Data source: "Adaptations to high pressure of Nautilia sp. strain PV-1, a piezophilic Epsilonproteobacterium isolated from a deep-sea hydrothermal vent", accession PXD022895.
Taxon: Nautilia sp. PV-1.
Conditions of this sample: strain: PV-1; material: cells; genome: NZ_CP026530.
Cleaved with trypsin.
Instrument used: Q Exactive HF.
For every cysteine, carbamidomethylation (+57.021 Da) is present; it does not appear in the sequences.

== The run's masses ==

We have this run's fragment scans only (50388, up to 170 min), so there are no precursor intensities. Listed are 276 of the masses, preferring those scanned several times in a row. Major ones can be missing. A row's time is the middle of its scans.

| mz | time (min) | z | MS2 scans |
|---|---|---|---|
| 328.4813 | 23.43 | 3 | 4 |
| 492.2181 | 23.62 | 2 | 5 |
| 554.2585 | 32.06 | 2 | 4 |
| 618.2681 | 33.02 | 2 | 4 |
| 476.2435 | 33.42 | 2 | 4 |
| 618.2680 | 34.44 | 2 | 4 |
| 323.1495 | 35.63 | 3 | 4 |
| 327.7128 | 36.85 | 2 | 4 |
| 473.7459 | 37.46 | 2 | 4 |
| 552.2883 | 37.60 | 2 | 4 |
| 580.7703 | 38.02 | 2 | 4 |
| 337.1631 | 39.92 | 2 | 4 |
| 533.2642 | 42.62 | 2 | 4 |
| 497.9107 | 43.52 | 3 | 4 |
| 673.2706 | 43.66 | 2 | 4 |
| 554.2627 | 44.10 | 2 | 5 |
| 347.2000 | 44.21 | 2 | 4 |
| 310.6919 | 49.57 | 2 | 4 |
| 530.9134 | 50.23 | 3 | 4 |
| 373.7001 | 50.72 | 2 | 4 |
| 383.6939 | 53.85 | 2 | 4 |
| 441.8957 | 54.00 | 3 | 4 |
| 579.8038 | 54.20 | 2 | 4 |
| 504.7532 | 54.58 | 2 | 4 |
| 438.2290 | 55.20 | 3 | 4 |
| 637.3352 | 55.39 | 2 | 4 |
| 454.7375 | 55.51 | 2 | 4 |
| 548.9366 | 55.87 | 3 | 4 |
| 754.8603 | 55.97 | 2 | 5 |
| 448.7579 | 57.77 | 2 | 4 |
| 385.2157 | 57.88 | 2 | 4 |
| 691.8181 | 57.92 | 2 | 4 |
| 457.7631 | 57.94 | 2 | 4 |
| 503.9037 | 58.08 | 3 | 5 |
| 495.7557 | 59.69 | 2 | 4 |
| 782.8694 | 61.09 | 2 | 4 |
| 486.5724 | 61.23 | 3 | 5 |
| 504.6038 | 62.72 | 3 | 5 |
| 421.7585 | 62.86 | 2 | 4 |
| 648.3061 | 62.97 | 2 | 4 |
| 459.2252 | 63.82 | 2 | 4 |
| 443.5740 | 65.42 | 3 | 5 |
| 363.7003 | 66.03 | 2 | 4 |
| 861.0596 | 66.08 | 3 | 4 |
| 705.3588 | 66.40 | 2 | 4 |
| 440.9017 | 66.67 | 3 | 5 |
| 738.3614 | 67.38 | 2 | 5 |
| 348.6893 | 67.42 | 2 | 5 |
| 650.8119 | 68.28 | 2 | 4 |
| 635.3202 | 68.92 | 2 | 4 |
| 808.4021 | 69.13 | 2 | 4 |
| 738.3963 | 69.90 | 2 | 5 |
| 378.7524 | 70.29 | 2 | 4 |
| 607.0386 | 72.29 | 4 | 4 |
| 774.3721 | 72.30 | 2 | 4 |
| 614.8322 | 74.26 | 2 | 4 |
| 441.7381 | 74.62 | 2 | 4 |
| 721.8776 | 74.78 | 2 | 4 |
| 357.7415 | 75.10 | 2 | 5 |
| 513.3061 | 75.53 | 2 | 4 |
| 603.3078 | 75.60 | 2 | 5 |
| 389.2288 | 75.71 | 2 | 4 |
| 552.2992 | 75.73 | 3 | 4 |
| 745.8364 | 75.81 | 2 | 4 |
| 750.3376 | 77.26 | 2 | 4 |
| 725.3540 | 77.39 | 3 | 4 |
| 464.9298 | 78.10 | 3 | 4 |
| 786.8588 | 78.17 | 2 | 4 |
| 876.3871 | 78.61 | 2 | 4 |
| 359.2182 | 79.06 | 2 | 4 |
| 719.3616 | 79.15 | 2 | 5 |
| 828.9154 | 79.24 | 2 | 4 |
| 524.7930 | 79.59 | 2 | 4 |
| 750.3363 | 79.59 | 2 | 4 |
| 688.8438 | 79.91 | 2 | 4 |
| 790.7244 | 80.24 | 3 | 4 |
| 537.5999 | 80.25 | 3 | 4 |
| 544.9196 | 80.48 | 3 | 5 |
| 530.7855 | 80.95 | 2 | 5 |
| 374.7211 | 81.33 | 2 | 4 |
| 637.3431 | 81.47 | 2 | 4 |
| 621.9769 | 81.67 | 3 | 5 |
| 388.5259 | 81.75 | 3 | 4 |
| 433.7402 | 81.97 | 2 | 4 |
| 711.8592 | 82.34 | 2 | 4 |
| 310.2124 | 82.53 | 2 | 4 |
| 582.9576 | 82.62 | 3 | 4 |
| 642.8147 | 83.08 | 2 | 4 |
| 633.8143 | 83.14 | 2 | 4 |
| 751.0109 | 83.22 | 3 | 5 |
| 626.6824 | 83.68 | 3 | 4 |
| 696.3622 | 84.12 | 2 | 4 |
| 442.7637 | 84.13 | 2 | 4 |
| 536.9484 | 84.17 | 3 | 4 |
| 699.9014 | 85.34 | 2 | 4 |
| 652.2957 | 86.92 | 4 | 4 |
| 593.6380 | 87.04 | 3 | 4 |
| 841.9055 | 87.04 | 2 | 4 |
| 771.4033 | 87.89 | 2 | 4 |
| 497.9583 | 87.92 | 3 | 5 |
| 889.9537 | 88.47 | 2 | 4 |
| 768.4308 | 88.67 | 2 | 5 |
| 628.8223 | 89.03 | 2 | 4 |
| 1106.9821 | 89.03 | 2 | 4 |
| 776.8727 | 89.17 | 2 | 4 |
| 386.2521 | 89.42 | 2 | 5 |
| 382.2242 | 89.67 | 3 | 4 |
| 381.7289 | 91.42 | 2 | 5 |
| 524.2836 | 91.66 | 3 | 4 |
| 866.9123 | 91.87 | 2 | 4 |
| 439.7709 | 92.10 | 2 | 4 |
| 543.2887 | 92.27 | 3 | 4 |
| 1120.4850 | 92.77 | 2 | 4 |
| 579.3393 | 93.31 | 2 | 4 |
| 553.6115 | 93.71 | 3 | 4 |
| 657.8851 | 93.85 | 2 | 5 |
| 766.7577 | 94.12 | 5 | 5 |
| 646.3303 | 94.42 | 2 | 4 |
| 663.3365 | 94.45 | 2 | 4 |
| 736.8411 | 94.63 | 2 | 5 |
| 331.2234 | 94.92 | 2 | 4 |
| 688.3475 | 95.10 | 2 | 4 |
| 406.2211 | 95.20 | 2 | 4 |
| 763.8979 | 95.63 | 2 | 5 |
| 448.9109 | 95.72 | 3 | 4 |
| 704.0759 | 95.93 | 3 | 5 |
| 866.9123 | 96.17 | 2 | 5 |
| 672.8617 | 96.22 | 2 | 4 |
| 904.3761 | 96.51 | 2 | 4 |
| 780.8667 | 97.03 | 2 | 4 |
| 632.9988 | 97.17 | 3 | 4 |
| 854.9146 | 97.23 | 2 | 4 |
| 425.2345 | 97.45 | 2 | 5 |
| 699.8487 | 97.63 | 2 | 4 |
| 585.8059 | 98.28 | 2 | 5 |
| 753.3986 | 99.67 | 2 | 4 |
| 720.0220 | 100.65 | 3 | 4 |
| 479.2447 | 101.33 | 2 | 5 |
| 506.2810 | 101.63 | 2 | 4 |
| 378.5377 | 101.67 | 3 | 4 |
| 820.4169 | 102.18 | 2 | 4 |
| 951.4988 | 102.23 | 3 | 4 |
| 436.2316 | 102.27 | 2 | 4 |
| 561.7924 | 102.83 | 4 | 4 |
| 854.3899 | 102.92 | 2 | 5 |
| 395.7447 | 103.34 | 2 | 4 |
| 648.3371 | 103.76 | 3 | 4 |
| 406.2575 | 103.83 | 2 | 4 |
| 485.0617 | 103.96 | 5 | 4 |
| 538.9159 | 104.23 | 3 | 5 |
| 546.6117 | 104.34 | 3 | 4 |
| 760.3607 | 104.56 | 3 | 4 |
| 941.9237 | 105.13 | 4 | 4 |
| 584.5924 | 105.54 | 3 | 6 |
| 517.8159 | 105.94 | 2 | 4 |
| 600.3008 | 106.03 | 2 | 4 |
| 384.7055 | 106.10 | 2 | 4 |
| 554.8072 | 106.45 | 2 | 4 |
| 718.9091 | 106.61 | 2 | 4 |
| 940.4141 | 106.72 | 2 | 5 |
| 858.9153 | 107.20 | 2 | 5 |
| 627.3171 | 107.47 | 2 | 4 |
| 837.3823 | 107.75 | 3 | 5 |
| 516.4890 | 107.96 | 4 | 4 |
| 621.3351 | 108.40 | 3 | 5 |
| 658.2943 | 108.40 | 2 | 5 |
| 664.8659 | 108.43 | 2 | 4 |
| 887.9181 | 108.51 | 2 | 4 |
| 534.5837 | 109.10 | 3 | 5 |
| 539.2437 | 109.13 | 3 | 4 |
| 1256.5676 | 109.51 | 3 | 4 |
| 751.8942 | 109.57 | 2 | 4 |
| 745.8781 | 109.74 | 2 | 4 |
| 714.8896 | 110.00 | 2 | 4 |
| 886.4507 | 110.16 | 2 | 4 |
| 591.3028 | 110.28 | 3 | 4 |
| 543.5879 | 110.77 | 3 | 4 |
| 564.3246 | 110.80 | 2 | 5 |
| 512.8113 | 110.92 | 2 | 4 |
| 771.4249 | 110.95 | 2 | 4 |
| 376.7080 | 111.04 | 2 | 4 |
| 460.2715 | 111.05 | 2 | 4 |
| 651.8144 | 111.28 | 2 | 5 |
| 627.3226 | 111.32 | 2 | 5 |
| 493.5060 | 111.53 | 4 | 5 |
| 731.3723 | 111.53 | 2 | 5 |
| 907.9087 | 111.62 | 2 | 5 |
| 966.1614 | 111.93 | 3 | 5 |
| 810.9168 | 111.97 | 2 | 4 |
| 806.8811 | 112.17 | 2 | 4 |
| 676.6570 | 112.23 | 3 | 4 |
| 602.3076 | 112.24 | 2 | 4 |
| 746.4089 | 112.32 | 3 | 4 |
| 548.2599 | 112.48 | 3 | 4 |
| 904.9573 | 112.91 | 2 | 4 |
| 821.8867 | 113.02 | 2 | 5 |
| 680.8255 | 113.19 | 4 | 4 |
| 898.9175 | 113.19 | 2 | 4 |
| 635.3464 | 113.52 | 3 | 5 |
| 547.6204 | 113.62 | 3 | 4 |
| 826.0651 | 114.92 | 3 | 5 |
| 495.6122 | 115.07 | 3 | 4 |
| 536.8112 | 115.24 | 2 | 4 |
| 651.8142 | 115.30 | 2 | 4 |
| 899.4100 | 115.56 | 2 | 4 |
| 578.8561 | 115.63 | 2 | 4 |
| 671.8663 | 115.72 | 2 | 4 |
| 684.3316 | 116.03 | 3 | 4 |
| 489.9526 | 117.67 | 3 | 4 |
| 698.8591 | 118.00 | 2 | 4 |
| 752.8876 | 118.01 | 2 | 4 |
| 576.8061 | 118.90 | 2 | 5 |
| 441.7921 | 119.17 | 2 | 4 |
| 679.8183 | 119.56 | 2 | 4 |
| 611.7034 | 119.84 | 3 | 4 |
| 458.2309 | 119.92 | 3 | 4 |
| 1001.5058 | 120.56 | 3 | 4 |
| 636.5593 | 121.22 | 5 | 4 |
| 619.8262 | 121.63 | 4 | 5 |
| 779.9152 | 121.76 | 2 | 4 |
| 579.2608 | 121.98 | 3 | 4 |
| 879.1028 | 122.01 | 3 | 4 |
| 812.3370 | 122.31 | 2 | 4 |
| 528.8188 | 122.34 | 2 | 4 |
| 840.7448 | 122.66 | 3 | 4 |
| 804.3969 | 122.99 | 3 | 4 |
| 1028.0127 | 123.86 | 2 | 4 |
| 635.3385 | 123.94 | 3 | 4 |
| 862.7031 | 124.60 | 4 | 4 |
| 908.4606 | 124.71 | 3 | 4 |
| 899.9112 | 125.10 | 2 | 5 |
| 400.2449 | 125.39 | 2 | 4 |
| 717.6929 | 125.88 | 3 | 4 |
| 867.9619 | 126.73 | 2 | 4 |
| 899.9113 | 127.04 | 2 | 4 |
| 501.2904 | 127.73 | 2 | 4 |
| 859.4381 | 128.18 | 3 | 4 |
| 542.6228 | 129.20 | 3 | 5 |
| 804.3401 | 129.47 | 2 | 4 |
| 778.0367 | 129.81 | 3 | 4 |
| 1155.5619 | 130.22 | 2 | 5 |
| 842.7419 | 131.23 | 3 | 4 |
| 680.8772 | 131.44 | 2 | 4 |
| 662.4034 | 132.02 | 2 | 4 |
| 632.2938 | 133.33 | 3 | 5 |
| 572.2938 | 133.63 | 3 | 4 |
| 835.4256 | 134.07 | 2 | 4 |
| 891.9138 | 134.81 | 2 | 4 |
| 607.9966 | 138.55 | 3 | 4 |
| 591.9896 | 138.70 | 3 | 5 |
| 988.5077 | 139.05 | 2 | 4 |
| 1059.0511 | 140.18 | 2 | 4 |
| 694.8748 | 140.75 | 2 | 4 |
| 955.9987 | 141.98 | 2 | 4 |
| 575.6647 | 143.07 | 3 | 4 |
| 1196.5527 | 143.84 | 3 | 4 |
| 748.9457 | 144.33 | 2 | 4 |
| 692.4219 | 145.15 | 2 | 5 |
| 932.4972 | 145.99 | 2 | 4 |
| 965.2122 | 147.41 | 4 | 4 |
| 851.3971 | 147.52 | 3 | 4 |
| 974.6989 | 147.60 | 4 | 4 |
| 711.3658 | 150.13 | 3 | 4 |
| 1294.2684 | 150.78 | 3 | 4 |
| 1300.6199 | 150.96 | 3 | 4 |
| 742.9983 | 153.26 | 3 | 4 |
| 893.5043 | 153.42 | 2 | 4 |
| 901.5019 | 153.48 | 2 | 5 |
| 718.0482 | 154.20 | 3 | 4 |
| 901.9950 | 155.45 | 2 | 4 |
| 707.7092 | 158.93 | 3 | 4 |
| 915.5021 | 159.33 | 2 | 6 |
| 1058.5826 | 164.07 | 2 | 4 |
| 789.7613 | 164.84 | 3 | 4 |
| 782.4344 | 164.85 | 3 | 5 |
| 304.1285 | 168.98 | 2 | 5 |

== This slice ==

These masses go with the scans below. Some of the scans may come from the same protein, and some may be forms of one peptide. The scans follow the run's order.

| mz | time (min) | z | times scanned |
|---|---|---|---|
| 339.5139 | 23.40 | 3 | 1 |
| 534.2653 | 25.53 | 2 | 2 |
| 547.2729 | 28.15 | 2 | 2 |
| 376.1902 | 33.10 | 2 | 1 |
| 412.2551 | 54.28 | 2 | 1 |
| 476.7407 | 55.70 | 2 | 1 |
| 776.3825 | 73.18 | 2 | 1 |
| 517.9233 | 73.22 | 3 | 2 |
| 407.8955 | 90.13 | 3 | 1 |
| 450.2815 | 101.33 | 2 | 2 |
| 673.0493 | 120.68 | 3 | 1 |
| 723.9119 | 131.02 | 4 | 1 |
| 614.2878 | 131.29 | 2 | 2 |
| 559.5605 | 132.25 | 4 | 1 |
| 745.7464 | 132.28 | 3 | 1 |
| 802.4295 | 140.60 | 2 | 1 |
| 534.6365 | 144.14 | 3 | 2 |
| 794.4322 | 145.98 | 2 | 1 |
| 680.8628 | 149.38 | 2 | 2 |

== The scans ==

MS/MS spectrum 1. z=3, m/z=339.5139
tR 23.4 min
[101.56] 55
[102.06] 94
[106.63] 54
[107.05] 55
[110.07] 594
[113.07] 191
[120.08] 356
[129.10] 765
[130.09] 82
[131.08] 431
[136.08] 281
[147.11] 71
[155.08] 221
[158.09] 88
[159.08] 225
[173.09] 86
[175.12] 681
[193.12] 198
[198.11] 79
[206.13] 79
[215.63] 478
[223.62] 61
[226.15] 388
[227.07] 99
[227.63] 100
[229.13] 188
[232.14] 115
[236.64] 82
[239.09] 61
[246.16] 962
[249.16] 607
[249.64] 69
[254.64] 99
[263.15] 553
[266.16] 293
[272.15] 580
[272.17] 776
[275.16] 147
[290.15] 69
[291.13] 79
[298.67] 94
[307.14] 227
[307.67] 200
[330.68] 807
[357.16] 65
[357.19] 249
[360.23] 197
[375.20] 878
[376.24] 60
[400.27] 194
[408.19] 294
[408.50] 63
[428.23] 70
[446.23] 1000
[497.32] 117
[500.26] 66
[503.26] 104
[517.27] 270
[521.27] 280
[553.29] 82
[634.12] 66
Identified fragments: 175.12 is y1 +R, 246.16 is y2 +A, 375.20 is y3 +E, 446.23 is y4 +A, 223.62 is y4²⁺, 517.27 is y5 +A, 266.16 is b2 +HK, 500.26 is b4 +FS, 158.09 is y1-NH3, 229.13 is y2-NH3, 357.19 is y3-H2O, 428.23 is y4-H2O, 198.11 is b3-H2O²⁺, 553.29 is b5-H2O, 102.06 is E immonium, 110.07 is H immonium, 120.08 is F immonium
Leading candidate: HKFSAAEAR
Confidence in the match: 99%
Source protein: Cytochrome c-552/4 domain-containing protein (NAMH_1280, B9L5N5, Nautilia profundicola)

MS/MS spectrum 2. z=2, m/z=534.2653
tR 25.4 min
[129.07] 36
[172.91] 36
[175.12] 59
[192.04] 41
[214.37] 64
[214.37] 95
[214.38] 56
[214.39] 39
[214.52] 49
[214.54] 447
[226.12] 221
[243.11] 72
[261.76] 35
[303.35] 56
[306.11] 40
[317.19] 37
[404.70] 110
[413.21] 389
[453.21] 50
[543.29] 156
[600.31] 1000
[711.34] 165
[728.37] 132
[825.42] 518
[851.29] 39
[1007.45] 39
Identified fragments: 175.12 is y1 +R, 317.19 is y3 +AA, 543.29 is y5 +PE, 600.31 is y6 +G, 728.37 is y7 +Q, 825.42 is y8 +P, 413.21 is y8²⁺, 129.07 is b2 +AG, 243.11 is b3 +N, 711.34 is y7-NH3, 404.70 is y8-NH3²⁺, 226.12 is internal PQ
Leading candidate: AGNPQGPEAAR
Confidence in the match: 99%
Source protein: Cytochrome c-552/4 domain-containing protein (NAMH_1280, B9L5N5, Nautilia profundicola)

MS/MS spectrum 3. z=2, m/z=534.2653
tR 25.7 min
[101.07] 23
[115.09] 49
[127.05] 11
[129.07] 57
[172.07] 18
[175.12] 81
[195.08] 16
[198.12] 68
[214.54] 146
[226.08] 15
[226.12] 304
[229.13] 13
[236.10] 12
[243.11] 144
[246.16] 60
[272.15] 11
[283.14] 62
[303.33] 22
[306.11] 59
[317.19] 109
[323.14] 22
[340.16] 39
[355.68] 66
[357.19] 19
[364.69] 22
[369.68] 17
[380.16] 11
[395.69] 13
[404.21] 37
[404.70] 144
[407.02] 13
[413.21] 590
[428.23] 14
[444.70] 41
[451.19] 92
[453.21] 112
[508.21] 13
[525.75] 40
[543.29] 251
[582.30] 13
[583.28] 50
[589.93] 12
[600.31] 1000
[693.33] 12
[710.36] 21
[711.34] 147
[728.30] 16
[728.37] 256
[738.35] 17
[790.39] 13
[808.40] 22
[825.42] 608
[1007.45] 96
Same precursor as scan 2 and at about the same time. Shared peaks include scan 2's b3, y1, y3, y5, y6, y7, y8 and y8²⁺.
Identified fragments: 175.12 is y1 +R, 246.16 is y2 +A, 317.19 is y3 +A, 543.29 is y5 +PE, 272.15 is y5²⁺, 600.31 is y6 +G, 728.37 is y7 +Q, 364.69 is y7²⁺, 825.42 is y8 +P, 413.21 is y8²⁺, 129.07 is b2 +AG, 243.11 is b3 +N, 340.16 is b4 +P, 229.13 is y2-NH3, 428.23 is y4-H2O, 582.30 is y6-H2O, 583.28 is y6-NH3, 710.36 is y7-H2O, 711.34 is y7-NH3, 355.68 is y7-H2O²⁺, 808.40 is y8-NH3, 404.21 is y8-H2O²⁺, 404.70 is y8-NH3²⁺, 226.08 is b3-NH3, 323.14 is b4-NH3, 451.19 is b5-NH3, 508.21 is b6-NH3, 101.07 is a2, 525.75 is precursor-NH3²⁺, 172.07 is internal GN, 198.12 is internal PQ-CO, 226.12 is internal PQ, 283.14 is internal PQG
Leading candidate: AGNPQGPEAAR
Confidence in the match: 99%
Source protein: Cytochrome c-552/4 domain-containing protein (NAMH_1280, B9L5N5, Nautilia profundicola)

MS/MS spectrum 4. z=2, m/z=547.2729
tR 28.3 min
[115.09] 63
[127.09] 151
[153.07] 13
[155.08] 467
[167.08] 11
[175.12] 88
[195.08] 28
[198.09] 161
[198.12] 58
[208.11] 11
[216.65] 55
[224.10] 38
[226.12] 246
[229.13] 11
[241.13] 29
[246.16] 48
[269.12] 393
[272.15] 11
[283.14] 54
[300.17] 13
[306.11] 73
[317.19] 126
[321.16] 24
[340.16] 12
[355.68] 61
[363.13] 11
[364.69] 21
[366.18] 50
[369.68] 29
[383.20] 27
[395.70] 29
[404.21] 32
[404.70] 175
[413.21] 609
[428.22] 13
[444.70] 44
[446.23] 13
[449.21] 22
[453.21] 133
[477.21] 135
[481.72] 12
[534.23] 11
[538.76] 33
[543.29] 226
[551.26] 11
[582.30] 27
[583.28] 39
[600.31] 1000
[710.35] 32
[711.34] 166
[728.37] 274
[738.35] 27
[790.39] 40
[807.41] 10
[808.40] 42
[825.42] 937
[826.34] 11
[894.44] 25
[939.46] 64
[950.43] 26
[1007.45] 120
Compared with scan 2, the neutral mass is about 26.02 Da heavier. The peaks in common include scan 2's y1, y3, y5, y6, y7, y8 and y8²⁺. Shifted by that mass: scan 2's b2 to 155.08, b3 to 269.12.
Identified fragments: 175.12 is y1 +R, 246.16 is y2 +A, 317.19 is y3 +A, 446.23 is y4 +E, 543.29 is y5 +P, 272.15 is y5²⁺, 600.31 is y6 +G, 728.37 is y7 +Q, 364.69 is y7²⁺, 825.42 is y8 +P, 413.21 is y8²⁺, 939.46 is y9 +N, 155.08 is b2 +[Delta:H(2)C(2)]-AG, 269.12 is b3 +N, 366.18 is b4 +P, 551.26 is b6 +QG, 229.13 is y2-NH3, 300.17 is y3-NH3, 428.22 is y4-H2O, 582.30 is y6-H2O, 583.28 is y6-NH3, 710.35 is y7-H2O, 711.34 is y7-NH3, 355.68 is y7-H2O²⁺, 807.41 is y8-H2O, 808.40 is y8-NH3, 404.21 is y8-H2O²⁺, 404.70 is y8-NH3²⁺, 477.21 is b5-NH3, 534.23 is b6-NH3, 127.09 is a2, 241.13 is a3, 538.76 is precursor-NH3²⁺, 198.12 is internal PQ-CO, 226.12 is internal PQ, 283.14 is internal PQG, 340.16 is internal NPQ
Leading candidate: [Delta:H(2)C(2)]-AGNPQGPEAAR
Confidence in the match: 90%
Source protein: Cytochrome c-552/4 domain-containing protein (NAMH_1280, B9L5N5, Nautilia profundicola)

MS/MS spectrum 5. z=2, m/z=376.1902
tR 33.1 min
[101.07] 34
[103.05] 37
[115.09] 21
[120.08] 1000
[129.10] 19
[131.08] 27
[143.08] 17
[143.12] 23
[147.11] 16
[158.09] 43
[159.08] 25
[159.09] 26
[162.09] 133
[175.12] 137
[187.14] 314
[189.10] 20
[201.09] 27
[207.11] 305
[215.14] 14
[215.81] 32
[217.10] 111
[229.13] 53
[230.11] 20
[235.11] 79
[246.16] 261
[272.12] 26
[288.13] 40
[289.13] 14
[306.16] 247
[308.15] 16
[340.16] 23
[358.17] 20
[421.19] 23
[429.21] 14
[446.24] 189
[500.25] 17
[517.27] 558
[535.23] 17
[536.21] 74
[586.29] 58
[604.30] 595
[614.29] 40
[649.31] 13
Relative to scan 1, the neutral mass is about 265.15 Da lighter. The peaks in common include that scan's y1, y2, y4 and y5. Shifted by that mass: that scan's b4 to 235.11 (b2 here).
Identified fragments: 175.12 is y1 +R, 246.16 is y2 +A, 446.24 is y4 +AE, 517.27 is y5 +A, 604.30 is y6 +S, 235.11 is b2 +FS, 158.09 is y1-NH3, 229.13 is y2-NH3, 358.17 is y3-NH3, 429.21 is y4-NH3, 500.25 is y5-NH3, 586.29 is y6-H2O, 217.10 is b2-H2O, 288.13 is b3-H2O, 207.11 is a2, 115.09 is internal AA-CO, 131.08 is internal SA-CO, 143.08 is internal AA, 159.08 is internal SA, 201.09 is internal AE, 230.11 is internal SAA, 272.12 is internal AAE, 120.08 is F immonium
Leading candidate: FSAAEAR
Confidence in the match: 95%
Source protein: Cytochrome c-552/4 domain-containing protein (NAMH_1280, B9L5N5, Nautilia profundicola)

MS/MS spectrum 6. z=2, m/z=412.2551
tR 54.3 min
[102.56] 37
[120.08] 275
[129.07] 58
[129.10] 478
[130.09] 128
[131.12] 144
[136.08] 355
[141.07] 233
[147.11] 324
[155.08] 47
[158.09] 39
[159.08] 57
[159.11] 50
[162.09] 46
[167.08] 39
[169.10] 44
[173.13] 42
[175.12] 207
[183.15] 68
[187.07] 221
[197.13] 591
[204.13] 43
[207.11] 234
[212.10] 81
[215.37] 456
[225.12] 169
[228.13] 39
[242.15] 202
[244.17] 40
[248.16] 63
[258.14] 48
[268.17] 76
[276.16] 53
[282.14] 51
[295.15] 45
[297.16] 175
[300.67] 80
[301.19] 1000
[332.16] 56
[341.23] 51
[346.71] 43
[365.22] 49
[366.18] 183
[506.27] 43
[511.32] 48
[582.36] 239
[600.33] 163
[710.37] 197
Identified fragments: 147.11 is y1 +K, 204.13 is y2 +G, 301.19 is y3 +P, 511.32 is y5 +PI, 582.36 is y6 +A, 242.15 is b2 +IQ, 129.10 is y1-H2O, 130.09 is y1-NH3, 225.12 is b2-NH3, 268.17 is internal IPG, 365.22 is internal PIPG
Leading candidate: IQAPIPGK
Confidence in the match: 80%
Source protein: DNA translocase FtsK (NAMH_1357, B9L5W2, Nautilia profundicola), if the peptide is right

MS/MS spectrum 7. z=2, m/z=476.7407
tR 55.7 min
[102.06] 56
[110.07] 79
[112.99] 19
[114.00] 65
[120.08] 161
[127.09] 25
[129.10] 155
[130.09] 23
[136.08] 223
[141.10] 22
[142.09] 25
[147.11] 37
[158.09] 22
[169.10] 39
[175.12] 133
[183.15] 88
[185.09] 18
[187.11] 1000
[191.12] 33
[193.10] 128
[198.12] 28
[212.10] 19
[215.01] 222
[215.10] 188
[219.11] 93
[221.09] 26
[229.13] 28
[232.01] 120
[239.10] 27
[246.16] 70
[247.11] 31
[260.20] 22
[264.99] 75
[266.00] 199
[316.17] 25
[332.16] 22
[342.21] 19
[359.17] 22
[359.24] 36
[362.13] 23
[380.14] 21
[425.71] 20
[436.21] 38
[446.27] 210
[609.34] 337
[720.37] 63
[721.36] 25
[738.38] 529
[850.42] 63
Identified fragments: 175.12 is y1 +R, 246.16 is y2 +A, 359.24 is y3 +I, 446.27 is y4 +S, 609.34 is y5 +Y, 738.38 is y6 +E, 215.10 is b2 +DV, 158.09 is y1-NH3, 229.13 is y2-NH3, 342.21 is y3-NH3, 720.37 is y6-H2O, 187.11 is a2, 362.13 is internal EYS-H2O, 380.14 is internal EYS, 102.06 is E immonium, 136.08 is Y immonium
Leading candidate: DVEYSIAR
Confidence in the match: 99%
Source protein: DNA translocase FtsK (NAMH_1357, B9L5W2, Nautilia profundicola)

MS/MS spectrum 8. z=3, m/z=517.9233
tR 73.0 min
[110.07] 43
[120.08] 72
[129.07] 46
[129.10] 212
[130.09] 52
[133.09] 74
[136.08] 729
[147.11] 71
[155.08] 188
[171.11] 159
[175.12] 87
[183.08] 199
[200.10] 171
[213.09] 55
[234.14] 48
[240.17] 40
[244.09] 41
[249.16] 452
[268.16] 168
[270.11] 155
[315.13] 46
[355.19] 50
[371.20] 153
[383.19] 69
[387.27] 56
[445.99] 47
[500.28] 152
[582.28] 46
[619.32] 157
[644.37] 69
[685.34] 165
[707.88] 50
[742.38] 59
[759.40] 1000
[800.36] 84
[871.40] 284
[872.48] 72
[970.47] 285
Identified fragments: 147.11 is y1 +K, 234.14 is y2 +S, 371.20 is y3 +H, 685.34 is y5 +WQ, 800.36 is y6 +D, 871.40 is y7 +A, 970.47 is y8 +V, 619.32 is y11²⁺ +PGI, 200.10 is b2 +AQ, 315.13 is b3 +D, 582.28 is b6 +PGI, 129.10 is y1-H2O, 130.09 is y1-NH3, 183.08 is b2-NH3, 268.16 is internal PGI, 270.11 is internal DPG, 383.19 is internal DPGI, 110.07 is H immonium
Leading candidate: AQDPGIVADWQHSK
Confidence in the match: 99%
Source protein: Cytochrome c-552/4 domain-containing protein (NAMH_1280, B9L5N5, Nautilia profundicola)

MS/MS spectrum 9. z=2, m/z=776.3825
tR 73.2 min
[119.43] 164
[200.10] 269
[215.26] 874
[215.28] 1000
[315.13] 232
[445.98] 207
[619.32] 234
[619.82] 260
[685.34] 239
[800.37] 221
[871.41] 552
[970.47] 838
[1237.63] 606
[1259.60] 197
The same neutral mass as scan 8, at another charge and at about the same time. Recurring here: scan 8's b2, b3, y5, y6, y7, y8 and y11²⁺.
Identified fragments: 685.34 is y5, 800.37 is y6 +D, 871.41 is y7 +A, 970.47 is y8 +V, 1237.63 is y11 +PGI, 619.32 is y11²⁺, 200.10 is b2 +AQ, 315.13 is b3 +D, 619.82 is y11²⁺ iso1
Leading candidate: AQDPGIVADWQHSK
Confidence in the match: 90%
Source protein: Cytochrome c-552/4 domain-containing protein (NAMH_1280, B9L5N5, Nautilia profundicola)

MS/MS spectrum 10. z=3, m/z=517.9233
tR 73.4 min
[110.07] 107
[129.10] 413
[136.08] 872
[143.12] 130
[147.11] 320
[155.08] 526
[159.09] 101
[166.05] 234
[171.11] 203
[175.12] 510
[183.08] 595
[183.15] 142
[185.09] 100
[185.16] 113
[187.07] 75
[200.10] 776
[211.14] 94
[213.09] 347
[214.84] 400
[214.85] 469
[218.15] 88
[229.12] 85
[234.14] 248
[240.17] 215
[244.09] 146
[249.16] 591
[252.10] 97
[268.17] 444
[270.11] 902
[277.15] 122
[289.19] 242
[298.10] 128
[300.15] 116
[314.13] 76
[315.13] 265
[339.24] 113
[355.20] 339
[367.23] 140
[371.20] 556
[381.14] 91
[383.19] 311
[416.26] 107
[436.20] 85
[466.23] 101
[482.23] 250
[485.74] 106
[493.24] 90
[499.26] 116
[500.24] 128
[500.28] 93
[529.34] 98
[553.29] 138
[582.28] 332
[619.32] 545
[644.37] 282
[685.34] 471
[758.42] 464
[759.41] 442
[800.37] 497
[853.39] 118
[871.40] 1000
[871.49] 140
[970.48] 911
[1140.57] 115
Same precursor as scan 8 and at about the same time. The peaks in common include that scan's y1, y2, y3, y5, y6, y7, y8 and y11²⁺.
Identified fragments: 147.11 is y1 +K, 234.14 is y2 +S, 371.20 is y3 +H, 499.26 is y4 +Q, 685.34 is y5 +W, 800.37 is y6 +D, 871.40 is y7 +A, 436.20 is y7²⁺, 970.48 is y8 +V, 485.74 is y8²⁺, 1140.57 is y10 +GI, 619.32 is y11²⁺ +P, 200.10 is b2 +AQ, 315.13 is b3 +D, 582.28 is b6 +PGI, 129.10 is y1-H2O, 482.23 is y4-NH3, 853.39 is y7-H2O, 183.08 is b2-NH3, 298.10 is b3-NH3, 143.12 is internal GI-CO, 155.08 is internal PG, 171.11 is internal GI, 185.09 is internal DP-CO, 187.07 is internal AD, 213.09 is internal DP, 244.09 is internal QD, 268.17 is internal PGI, 270.11 is internal DPG, 367.23 is internal PGIV, 383.19 is internal DPGI, 553.29 is internal PGIVAD, 110.07 is H immonium, 159.09 is W immonium
Leading candidate: AQDPGIVADWQHSK
Confidence in the match: 99%
Source protein: Cytochrome c-552/4 domain-containing protein (NAMH_1280, B9L5N5, Nautilia profundicola)

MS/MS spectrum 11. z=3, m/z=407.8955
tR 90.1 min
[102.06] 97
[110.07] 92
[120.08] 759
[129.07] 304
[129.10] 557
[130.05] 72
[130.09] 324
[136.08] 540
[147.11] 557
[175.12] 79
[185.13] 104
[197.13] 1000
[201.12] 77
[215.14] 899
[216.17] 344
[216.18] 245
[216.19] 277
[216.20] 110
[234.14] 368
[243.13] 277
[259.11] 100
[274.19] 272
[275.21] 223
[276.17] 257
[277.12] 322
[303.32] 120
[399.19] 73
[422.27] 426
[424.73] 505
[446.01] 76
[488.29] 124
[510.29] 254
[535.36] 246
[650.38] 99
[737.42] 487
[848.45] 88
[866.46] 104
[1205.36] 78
Identified fragments: 147.11 is y1 +K, 275.21 is y2 +K, 422.27 is y3 +F, 535.36 is y4 +I, 737.42 is y6 +SD, 866.46 is y7 +E, 243.13 is b2 +EI, 129.10 is y1-H2O, 130.09 is y1-NH3, 848.45 is y7-H2O, 424.73 is y7-H2O²⁺, 102.06 is a1, 215.14 is a2, 276.17 is internal FK, 120.08 is F immonium
Leading candidate: EILESDIFKK
Confidence in the match: 99%
Source protein: DNA translocase FtsK (NAMH_1357, B9L5W2, Nautilia profundicola)

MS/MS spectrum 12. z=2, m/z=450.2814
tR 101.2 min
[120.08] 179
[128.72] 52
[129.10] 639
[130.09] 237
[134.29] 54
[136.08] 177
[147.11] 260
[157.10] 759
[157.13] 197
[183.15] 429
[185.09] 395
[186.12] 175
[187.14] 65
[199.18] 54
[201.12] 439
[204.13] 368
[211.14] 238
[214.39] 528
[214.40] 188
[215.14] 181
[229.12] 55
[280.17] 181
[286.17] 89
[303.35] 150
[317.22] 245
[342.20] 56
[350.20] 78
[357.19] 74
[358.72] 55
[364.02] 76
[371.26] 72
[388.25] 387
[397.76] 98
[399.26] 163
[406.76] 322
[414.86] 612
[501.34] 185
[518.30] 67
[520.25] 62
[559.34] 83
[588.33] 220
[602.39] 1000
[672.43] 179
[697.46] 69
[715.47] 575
Identified fragments: 147.11 is y1 +K, 204.13 is y2 +G, 317.22 is y3 +L, 388.25 is y4 +A, 501.34 is y5 +I, 602.39 is y6 +T, 715.47 is y7 +L, 406.76 is y8²⁺ +P, 185.09 is b2 +SP, 129.10 is y1-H2O, 130.09 is y1-NH3, 186.12 is y2-H2O, 697.46 is y7-H2O, 397.76 is y8-H2O²⁺, 280.17 is b3-H2O, 157.10 is a2, 183.15 is internal PL-CO, 187.14 is internal LT-CO, 211.14 is internal PL, 215.14 is internal LT, 286.17 is internal TIA, 399.26 is internal LTIA
Leading candidate: SPLTIALGK
Confidence in the match: 99%
Source protein: DNA translocase FtsK (NAMH_1357, B9L5W2, Nautilia profundicola)

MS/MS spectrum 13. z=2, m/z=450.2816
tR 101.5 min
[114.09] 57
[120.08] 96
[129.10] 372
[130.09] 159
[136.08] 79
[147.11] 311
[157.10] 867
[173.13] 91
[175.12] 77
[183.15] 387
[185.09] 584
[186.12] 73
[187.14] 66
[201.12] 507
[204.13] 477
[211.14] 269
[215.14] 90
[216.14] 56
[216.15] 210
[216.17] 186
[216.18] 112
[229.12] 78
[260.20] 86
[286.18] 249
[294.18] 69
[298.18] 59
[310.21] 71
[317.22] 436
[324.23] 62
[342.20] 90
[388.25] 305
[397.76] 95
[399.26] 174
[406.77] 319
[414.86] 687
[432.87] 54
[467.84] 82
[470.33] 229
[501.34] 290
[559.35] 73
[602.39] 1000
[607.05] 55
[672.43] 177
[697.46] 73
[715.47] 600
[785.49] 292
The same precursor as scan 12 and at about the same time. Shared peaks include that scan's y1, y2, y3, y4, y5, y6, y7 and y8²⁺.
Identified fragments: 147.11 is y1 +K, 204.13 is y2 +G, 317.22 is y3 +L, 388.25 is y4 +A, 501.34 is y5 +I, 602.39 is y6 +T, 715.47 is y7 +L, 406.77 is y8²⁺ +P, 185.09 is b2 +SP, 298.18 is b3 +L, 129.10 is y1-H2O, 130.09 is y1-NH3, 186.12 is y2-H2O, 697.46 is y7-H2O, 397.76 is y8-H2O²⁺, 157.10 is a2, 183.15 is internal PL-CO, 187.14 is internal LT-CO, 211.14 is internal PL, 215.14 is internal LT, 286.18 is internal TIA, 399.26 is internal LTIA
Leading candidate: SPLTIALGK
Confidence in the match: 99%
Source protein: DNA translocase FtsK (NAMH_1357, B9L5W2, Nautilia profundicola)

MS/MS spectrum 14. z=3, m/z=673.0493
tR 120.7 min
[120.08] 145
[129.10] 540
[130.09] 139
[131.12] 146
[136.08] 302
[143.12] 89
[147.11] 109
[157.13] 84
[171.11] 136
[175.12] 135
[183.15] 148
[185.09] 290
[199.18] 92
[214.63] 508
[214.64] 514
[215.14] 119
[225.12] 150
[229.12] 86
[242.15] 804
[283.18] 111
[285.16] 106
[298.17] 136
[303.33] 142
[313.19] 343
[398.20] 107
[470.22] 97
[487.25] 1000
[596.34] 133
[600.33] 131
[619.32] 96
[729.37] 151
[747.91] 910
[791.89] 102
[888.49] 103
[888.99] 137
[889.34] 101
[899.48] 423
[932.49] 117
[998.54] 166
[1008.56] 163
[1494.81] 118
Identified fragments: 147.11 is y1 +K, 487.25 is y4 +PNE, 600.33 is y5 +I, 729.37 is y6 +E, 899.48 is y8 +GI, 998.54 is y9 +V, 1494.81 is y14, 747.91 is y14²⁺, 888.49 is y17²⁺ +API, 242.15 is b2 +IQ, 313.19 is b3 +A, 129.10 is y1-H2O, 130.09 is y1-NH3, 470.22 is y4-NH3, 225.12 is b2-NH3, 143.12 is internal GI-CO, 171.11 is internal GI, 283.18 is internal PGK, 398.20 is internal PGKD, 596.34 is internal PGKDVV, 888.99 is y17²⁺ iso1
Leading candidate: IQAPIPGKDVVGIEIPNEK
Confidence in the match: 99%
Source protein: DNA translocase FtsK (NAMH_1357, B9L5W2, Nautilia profundicola)

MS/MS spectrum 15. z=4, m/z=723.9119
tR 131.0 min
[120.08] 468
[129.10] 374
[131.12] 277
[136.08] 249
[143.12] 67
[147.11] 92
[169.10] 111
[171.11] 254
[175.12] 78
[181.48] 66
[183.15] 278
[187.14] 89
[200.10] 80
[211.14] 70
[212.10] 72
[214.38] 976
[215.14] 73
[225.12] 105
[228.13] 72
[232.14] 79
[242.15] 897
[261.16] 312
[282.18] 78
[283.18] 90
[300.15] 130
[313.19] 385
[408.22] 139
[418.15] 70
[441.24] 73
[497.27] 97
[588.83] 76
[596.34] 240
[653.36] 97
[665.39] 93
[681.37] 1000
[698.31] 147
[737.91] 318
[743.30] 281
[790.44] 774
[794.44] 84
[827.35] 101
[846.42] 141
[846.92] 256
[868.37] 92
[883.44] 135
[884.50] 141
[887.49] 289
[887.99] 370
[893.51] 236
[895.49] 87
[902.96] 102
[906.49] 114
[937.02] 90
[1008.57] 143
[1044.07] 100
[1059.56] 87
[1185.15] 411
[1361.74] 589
Identified fragments: 175.12 is y1 +R, 665.39 is y5, 794.44 is y6 +E, 893.51 is y7 +V, 1361.74 is y11, 681.37 is y11²⁺, 737.91 is y12²⁺ +I, 887.49 is y15²⁺ +GIE, 937.02 is y16²⁺ +V, 1044.07 is y18²⁺ +DV, 1185.15 is y21²⁺ +PGK, 790.44 is y21³⁺, 242.15 is b2 +IQ, 313.19 is b3 +A, 225.12 is b2-NH3, 143.12 is internal GI-CO, 169.10 is internal AP, 171.11 is internal GI, 183.15 is internal PI-CO, 187.14 is internal TI-CO, 200.10 is internal QA, 211.14 is internal PI, 212.10 is internal PN, 215.14 is internal TI, 282.18 is internal API, 283.18 is internal PGK, 300.15 is internal GIE, 497.27 is internal PGKDV, 596.34 is internal PGKDVV, 136.08 is Y immonium, 887.99 is y15²⁺ iso1
Leading candidate: IQAPIPGKDVVGIEIPNEKVETIYLR picked at isotope +1
Confidence in the match: 90%
Source protein: DNA translocase FtsK (NAMH_1357, B9L5W2, Nautilia profundicola)

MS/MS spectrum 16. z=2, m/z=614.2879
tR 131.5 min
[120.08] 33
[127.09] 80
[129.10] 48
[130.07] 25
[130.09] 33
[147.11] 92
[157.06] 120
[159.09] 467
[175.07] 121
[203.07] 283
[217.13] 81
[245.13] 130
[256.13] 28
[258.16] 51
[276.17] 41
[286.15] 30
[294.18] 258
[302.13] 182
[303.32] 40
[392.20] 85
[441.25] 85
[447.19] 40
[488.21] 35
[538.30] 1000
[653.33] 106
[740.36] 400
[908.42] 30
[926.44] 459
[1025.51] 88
Identified fragments: 147.11 is y1 +K, 294.18 is y2 +F, 441.25 is y3 +F, 538.30 is y4 +P, 653.33 is y5 +D, 740.36 is y6 +S, 926.44 is y7 +W, 1025.51 is y8 +V, 203.07 is b2 +SD, 302.13 is b3 +V, 488.21 is b4 +W, 129.10 is y1-H2O, 130.09 is y1-NH3, 276.17 is y2-H2O, 908.42 is y7-H2O, 175.07 is a2, 217.13 is internal PF-CO, 245.13 is internal PF, 258.16 is internal VW-CO, 286.15 is internal VW, 392.20 is internal PFF, 447.19 is internal SDPF, 120.08 is F immonium, 159.09 is W immonium
Leading candidate: SDVWSDPFFK
Confidence in the match: 99%
Source protein: Cytochrome c-552/4 domain-containing protein (NAMH_1280, B9L5N5, Nautilia profundicola)

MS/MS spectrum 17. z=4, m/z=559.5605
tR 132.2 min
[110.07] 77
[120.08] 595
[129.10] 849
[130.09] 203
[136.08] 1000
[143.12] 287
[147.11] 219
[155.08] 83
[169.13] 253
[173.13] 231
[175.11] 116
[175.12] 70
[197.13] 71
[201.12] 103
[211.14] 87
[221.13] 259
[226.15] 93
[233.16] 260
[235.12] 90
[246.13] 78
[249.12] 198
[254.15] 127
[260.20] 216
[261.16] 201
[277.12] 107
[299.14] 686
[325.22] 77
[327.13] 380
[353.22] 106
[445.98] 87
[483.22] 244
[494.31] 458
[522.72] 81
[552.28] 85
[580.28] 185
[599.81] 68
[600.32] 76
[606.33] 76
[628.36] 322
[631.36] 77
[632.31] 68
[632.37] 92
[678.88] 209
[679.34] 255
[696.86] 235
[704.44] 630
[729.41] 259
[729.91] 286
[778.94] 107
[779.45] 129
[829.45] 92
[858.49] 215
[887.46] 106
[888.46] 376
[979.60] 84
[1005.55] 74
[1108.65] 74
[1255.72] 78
Identified fragments: 147.11 is y1 +K, 260.20 is y2 +I, 494.31 is y4 +PH, 704.44 is y6 +PL, 979.60 is y8 +FK, 1108.65 is y9 +E, 1255.72 is y10 +F, 628.36 is y10²⁺, 678.88 is y11²⁺ +T, 729.41 is y12²⁺ +T, 778.94 is y13²⁺ +V, 327.13 is b2 +YY, 483.22 is b4 +VG, 580.28 is b5 +P, 679.34 is b6 +V, 129.10 is y1-H2O, 130.09 is y1-NH3, 299.14 is a2, 552.28 is a5, 155.08 is internal GP, 169.13 is internal PV-CO, 173.13 is internal VT-CO, 197.13 is internal PV, 201.12 is internal VT, 211.14 is internal PL, 221.13 is internal TF-CO, 226.15 is internal KP, 235.12 is internal PH, 249.12 is internal TF, 254.15 is internal VGP, 277.12 is internal FE, 353.22 is internal VGPV, 110.07 is H immonium, 120.08 is F immonium, 136.08 is Y immonium, 729.91 is y12²⁺ iso1, 779.45 is y13²⁺ iso1
Leading candidate: YYVGPVVTTFEFKPLPHIK
Confidence in the match: 99%
Source protein: DNA translocase FtsK (NAMH_1357, B9L5W2, Nautilia profundicola)

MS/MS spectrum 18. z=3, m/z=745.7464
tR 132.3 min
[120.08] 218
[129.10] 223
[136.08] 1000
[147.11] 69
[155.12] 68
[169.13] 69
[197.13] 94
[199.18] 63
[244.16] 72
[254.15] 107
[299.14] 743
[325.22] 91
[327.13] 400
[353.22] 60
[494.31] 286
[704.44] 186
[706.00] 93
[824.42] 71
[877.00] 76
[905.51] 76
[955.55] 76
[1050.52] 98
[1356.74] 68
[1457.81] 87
The same neutral mass as scan 17, in a different charge state and at about the same time. Shared peaks include scan 17's b2, y1, y4 and y6.
Identified fragments: 147.11 is y1 +K, 494.31 is y4 +PHI, 704.44 is y6 +PL, 1457.81 is y12, 877.00 is y15²⁺ +PVV, 905.51 is y16²⁺ +G, 327.13 is b2 +YY, 129.10 is y1-H2O, 299.14 is a2, 169.13 is internal PV-CO, 197.13 is internal PV, 254.15 is internal VGP, 353.22 is internal VGPV, 120.08 is F immonium, 136.08 is Y immonium
Leading candidate: YYVGPVVTTFEFKPLPHIK
Confidence in the match: 90%
Source protein: DNA translocase FtsK (NAMH_1357, B9L5W2, Nautilia profundicola)

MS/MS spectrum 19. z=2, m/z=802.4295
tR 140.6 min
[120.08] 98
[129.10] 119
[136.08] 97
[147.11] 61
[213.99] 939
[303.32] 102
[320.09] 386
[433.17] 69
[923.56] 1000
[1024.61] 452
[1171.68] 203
Identified fragments: 923.56 is y9, 1024.61 is y10 +T, 1171.68 is y11 +F, 320.09 is b3 +GDM[Oxidation], 433.17 is b4 +L, 120.08 is F immonium
Leading candidate: GDM[Oxidation]LFTPPGITGLIR
Confidence in the match: 90%
Source protein: DNA translocase FtsK (NAMH_1357, B9L5W2, Nautilia profundicola)

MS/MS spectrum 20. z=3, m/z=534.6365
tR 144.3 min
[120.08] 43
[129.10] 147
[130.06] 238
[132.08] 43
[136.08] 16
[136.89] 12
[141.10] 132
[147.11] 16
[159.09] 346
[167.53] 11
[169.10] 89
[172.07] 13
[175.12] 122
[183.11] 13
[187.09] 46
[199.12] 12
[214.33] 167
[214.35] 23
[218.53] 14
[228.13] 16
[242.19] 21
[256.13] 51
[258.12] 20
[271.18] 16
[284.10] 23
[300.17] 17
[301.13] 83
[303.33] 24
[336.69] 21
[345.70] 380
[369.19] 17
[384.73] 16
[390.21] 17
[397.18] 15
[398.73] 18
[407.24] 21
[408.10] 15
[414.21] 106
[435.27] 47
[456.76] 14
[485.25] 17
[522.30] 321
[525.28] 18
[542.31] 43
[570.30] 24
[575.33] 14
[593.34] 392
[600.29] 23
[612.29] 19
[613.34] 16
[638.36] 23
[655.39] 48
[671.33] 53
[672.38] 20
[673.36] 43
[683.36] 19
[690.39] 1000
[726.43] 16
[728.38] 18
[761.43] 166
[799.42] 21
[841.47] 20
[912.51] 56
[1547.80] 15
Identified fragments: -
Leading candidate: none found

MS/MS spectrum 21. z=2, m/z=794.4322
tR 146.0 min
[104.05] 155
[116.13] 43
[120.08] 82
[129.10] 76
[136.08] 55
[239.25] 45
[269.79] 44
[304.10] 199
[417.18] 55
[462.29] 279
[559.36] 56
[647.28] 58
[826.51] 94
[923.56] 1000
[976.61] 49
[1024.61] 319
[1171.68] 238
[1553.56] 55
Relative to scan 19, the neutral mass is about 15.99 Da lighter. Shared peaks include scan 19's y9, y10 and y11. Moved by the same mass: that scan's b3 to 304.10, b4 to 417.18.
Identified fragments: 559.36 is y5, 826.51 is y8 +PGI, 923.56 is y9 +P, 462.29 is y9²⁺, 1024.61 is y10 +T, 1171.68 is y11 +F, 304.10 is b3 +GDM, 417.18 is b4 +L, 647.28 is b6-H2O, 104.05 is M immonium, 120.08 is F immonium
Leading candidate: GDMLFTPPGITGLIR
Confidence in the match: 90%
Source protein: DNA translocase FtsK (NAMH_1357, B9L5W2, Nautilia profundicola)

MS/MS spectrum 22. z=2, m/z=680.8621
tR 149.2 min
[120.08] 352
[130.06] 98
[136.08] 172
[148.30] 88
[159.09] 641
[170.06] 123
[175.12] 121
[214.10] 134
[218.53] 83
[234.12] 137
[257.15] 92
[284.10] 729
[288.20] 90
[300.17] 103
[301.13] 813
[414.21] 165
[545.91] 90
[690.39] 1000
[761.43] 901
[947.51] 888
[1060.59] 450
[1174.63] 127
Identified fragments: -
Leading candidate: not identified

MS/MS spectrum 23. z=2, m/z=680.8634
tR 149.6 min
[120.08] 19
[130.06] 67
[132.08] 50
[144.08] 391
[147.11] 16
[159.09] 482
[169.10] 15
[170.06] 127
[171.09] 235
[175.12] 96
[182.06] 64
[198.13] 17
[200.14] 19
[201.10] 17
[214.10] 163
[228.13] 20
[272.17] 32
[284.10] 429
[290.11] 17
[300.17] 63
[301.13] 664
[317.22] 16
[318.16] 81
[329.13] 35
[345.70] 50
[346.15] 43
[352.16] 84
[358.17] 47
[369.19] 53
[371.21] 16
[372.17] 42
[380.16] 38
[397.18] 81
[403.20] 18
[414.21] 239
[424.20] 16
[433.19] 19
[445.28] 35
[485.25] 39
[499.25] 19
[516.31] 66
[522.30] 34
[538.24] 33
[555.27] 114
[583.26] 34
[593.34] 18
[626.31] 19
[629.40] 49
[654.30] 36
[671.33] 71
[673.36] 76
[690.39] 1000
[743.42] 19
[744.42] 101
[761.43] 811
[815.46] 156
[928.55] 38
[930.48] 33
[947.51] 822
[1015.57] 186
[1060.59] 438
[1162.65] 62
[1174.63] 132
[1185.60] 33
Identified fragments: -
Leading candidate: unassigned

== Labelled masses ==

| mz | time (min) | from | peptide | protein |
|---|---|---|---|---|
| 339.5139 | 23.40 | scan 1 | HKFSAAEAR | Cytochrome c-552/4 domain-containing protein (B9L5N5) |
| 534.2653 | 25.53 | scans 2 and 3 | AGNPQGPEAAR | Cytochrome c-552/4 domain-containing protein (B9L5N5) |
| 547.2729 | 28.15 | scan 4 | [Delta:H(2)C(2)]-AGNPQGPEAAR | Cytochrome c-552/4 domain-containing protein (B9L5N5) |
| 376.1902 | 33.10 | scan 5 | FSAAEAR | Cytochrome c-552/4 domain-containing protein (B9L5N5) |
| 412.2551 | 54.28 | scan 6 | IQAPIPGK (uncertain) | DNA translocase FtsK (B9L5W2), if the peptide is right |
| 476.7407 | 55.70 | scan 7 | DVEYSIAR | DNA translocase FtsK (B9L5W2) |
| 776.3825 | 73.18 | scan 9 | AQDPGIVADWQHSK | Cytochrome c-552/4 domain-containing protein (B9L5N5) |
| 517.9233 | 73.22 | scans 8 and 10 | AQDPGIVADWQHSK | Cytochrome c-552/4 domain-containing protein (B9L5N5) |
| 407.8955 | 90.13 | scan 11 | EILESDIFKK | DNA translocase FtsK (B9L5W2) |
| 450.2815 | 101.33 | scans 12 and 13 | SPLTIALGK | DNA translocase FtsK (B9L5W2) |
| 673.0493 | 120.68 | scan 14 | IQAPIPGKDVVGIEIPNEK | DNA translocase FtsK (B9L5W2) |
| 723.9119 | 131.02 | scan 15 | IQAPIPGKDVVGIEIPNEKVETIYLR picked at isotope +1 | DNA translocase FtsK (B9L5W2) |
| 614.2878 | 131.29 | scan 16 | SDVWSDPFFK | Cytochrome c-552/4 domain-containing protein (B9L5N5) |
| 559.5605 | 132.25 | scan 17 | YYVGPVVTTFEFKPLPHIK | DNA translocase FtsK (B9L5W2) |
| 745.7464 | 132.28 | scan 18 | YYVGPVVTTFEFKPLPHIK | DNA translocase FtsK (B9L5W2) |
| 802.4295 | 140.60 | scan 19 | GDM[Oxidation]LFTPPGITGLIR | DNA translocase FtsK (B9L5W2) |
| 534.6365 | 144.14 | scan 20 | not assigned | - |
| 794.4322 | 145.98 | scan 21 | GDMLFTPPGITGLIR | DNA translocase FtsK (B9L5W2) |
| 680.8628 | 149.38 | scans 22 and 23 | not assigned | - |

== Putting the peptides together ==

- Scans 1, 2, 3, 4, 5, 8, 9, 10 and 16: 5 peptides of Cytochrome c-552/4 domain-containing protein (NAMH_1280, B9L5N5, Nautilia profundicola). These scans cover residues 52-65, 241-249, 366-376 and 428-437 of its 510 residues.
- Scans 7, 11, 12, 13, 14, 15, 17, 18, 19 and 21: 7 peptides of DNA translocase FtsK (NAMH_1357, B9L5W2, Nautilia profundicola). These scans cover residues 297-315, 337-372, 375-383, 521-528 and 590-604 of its 709 residues. Scan 6 may belong here too.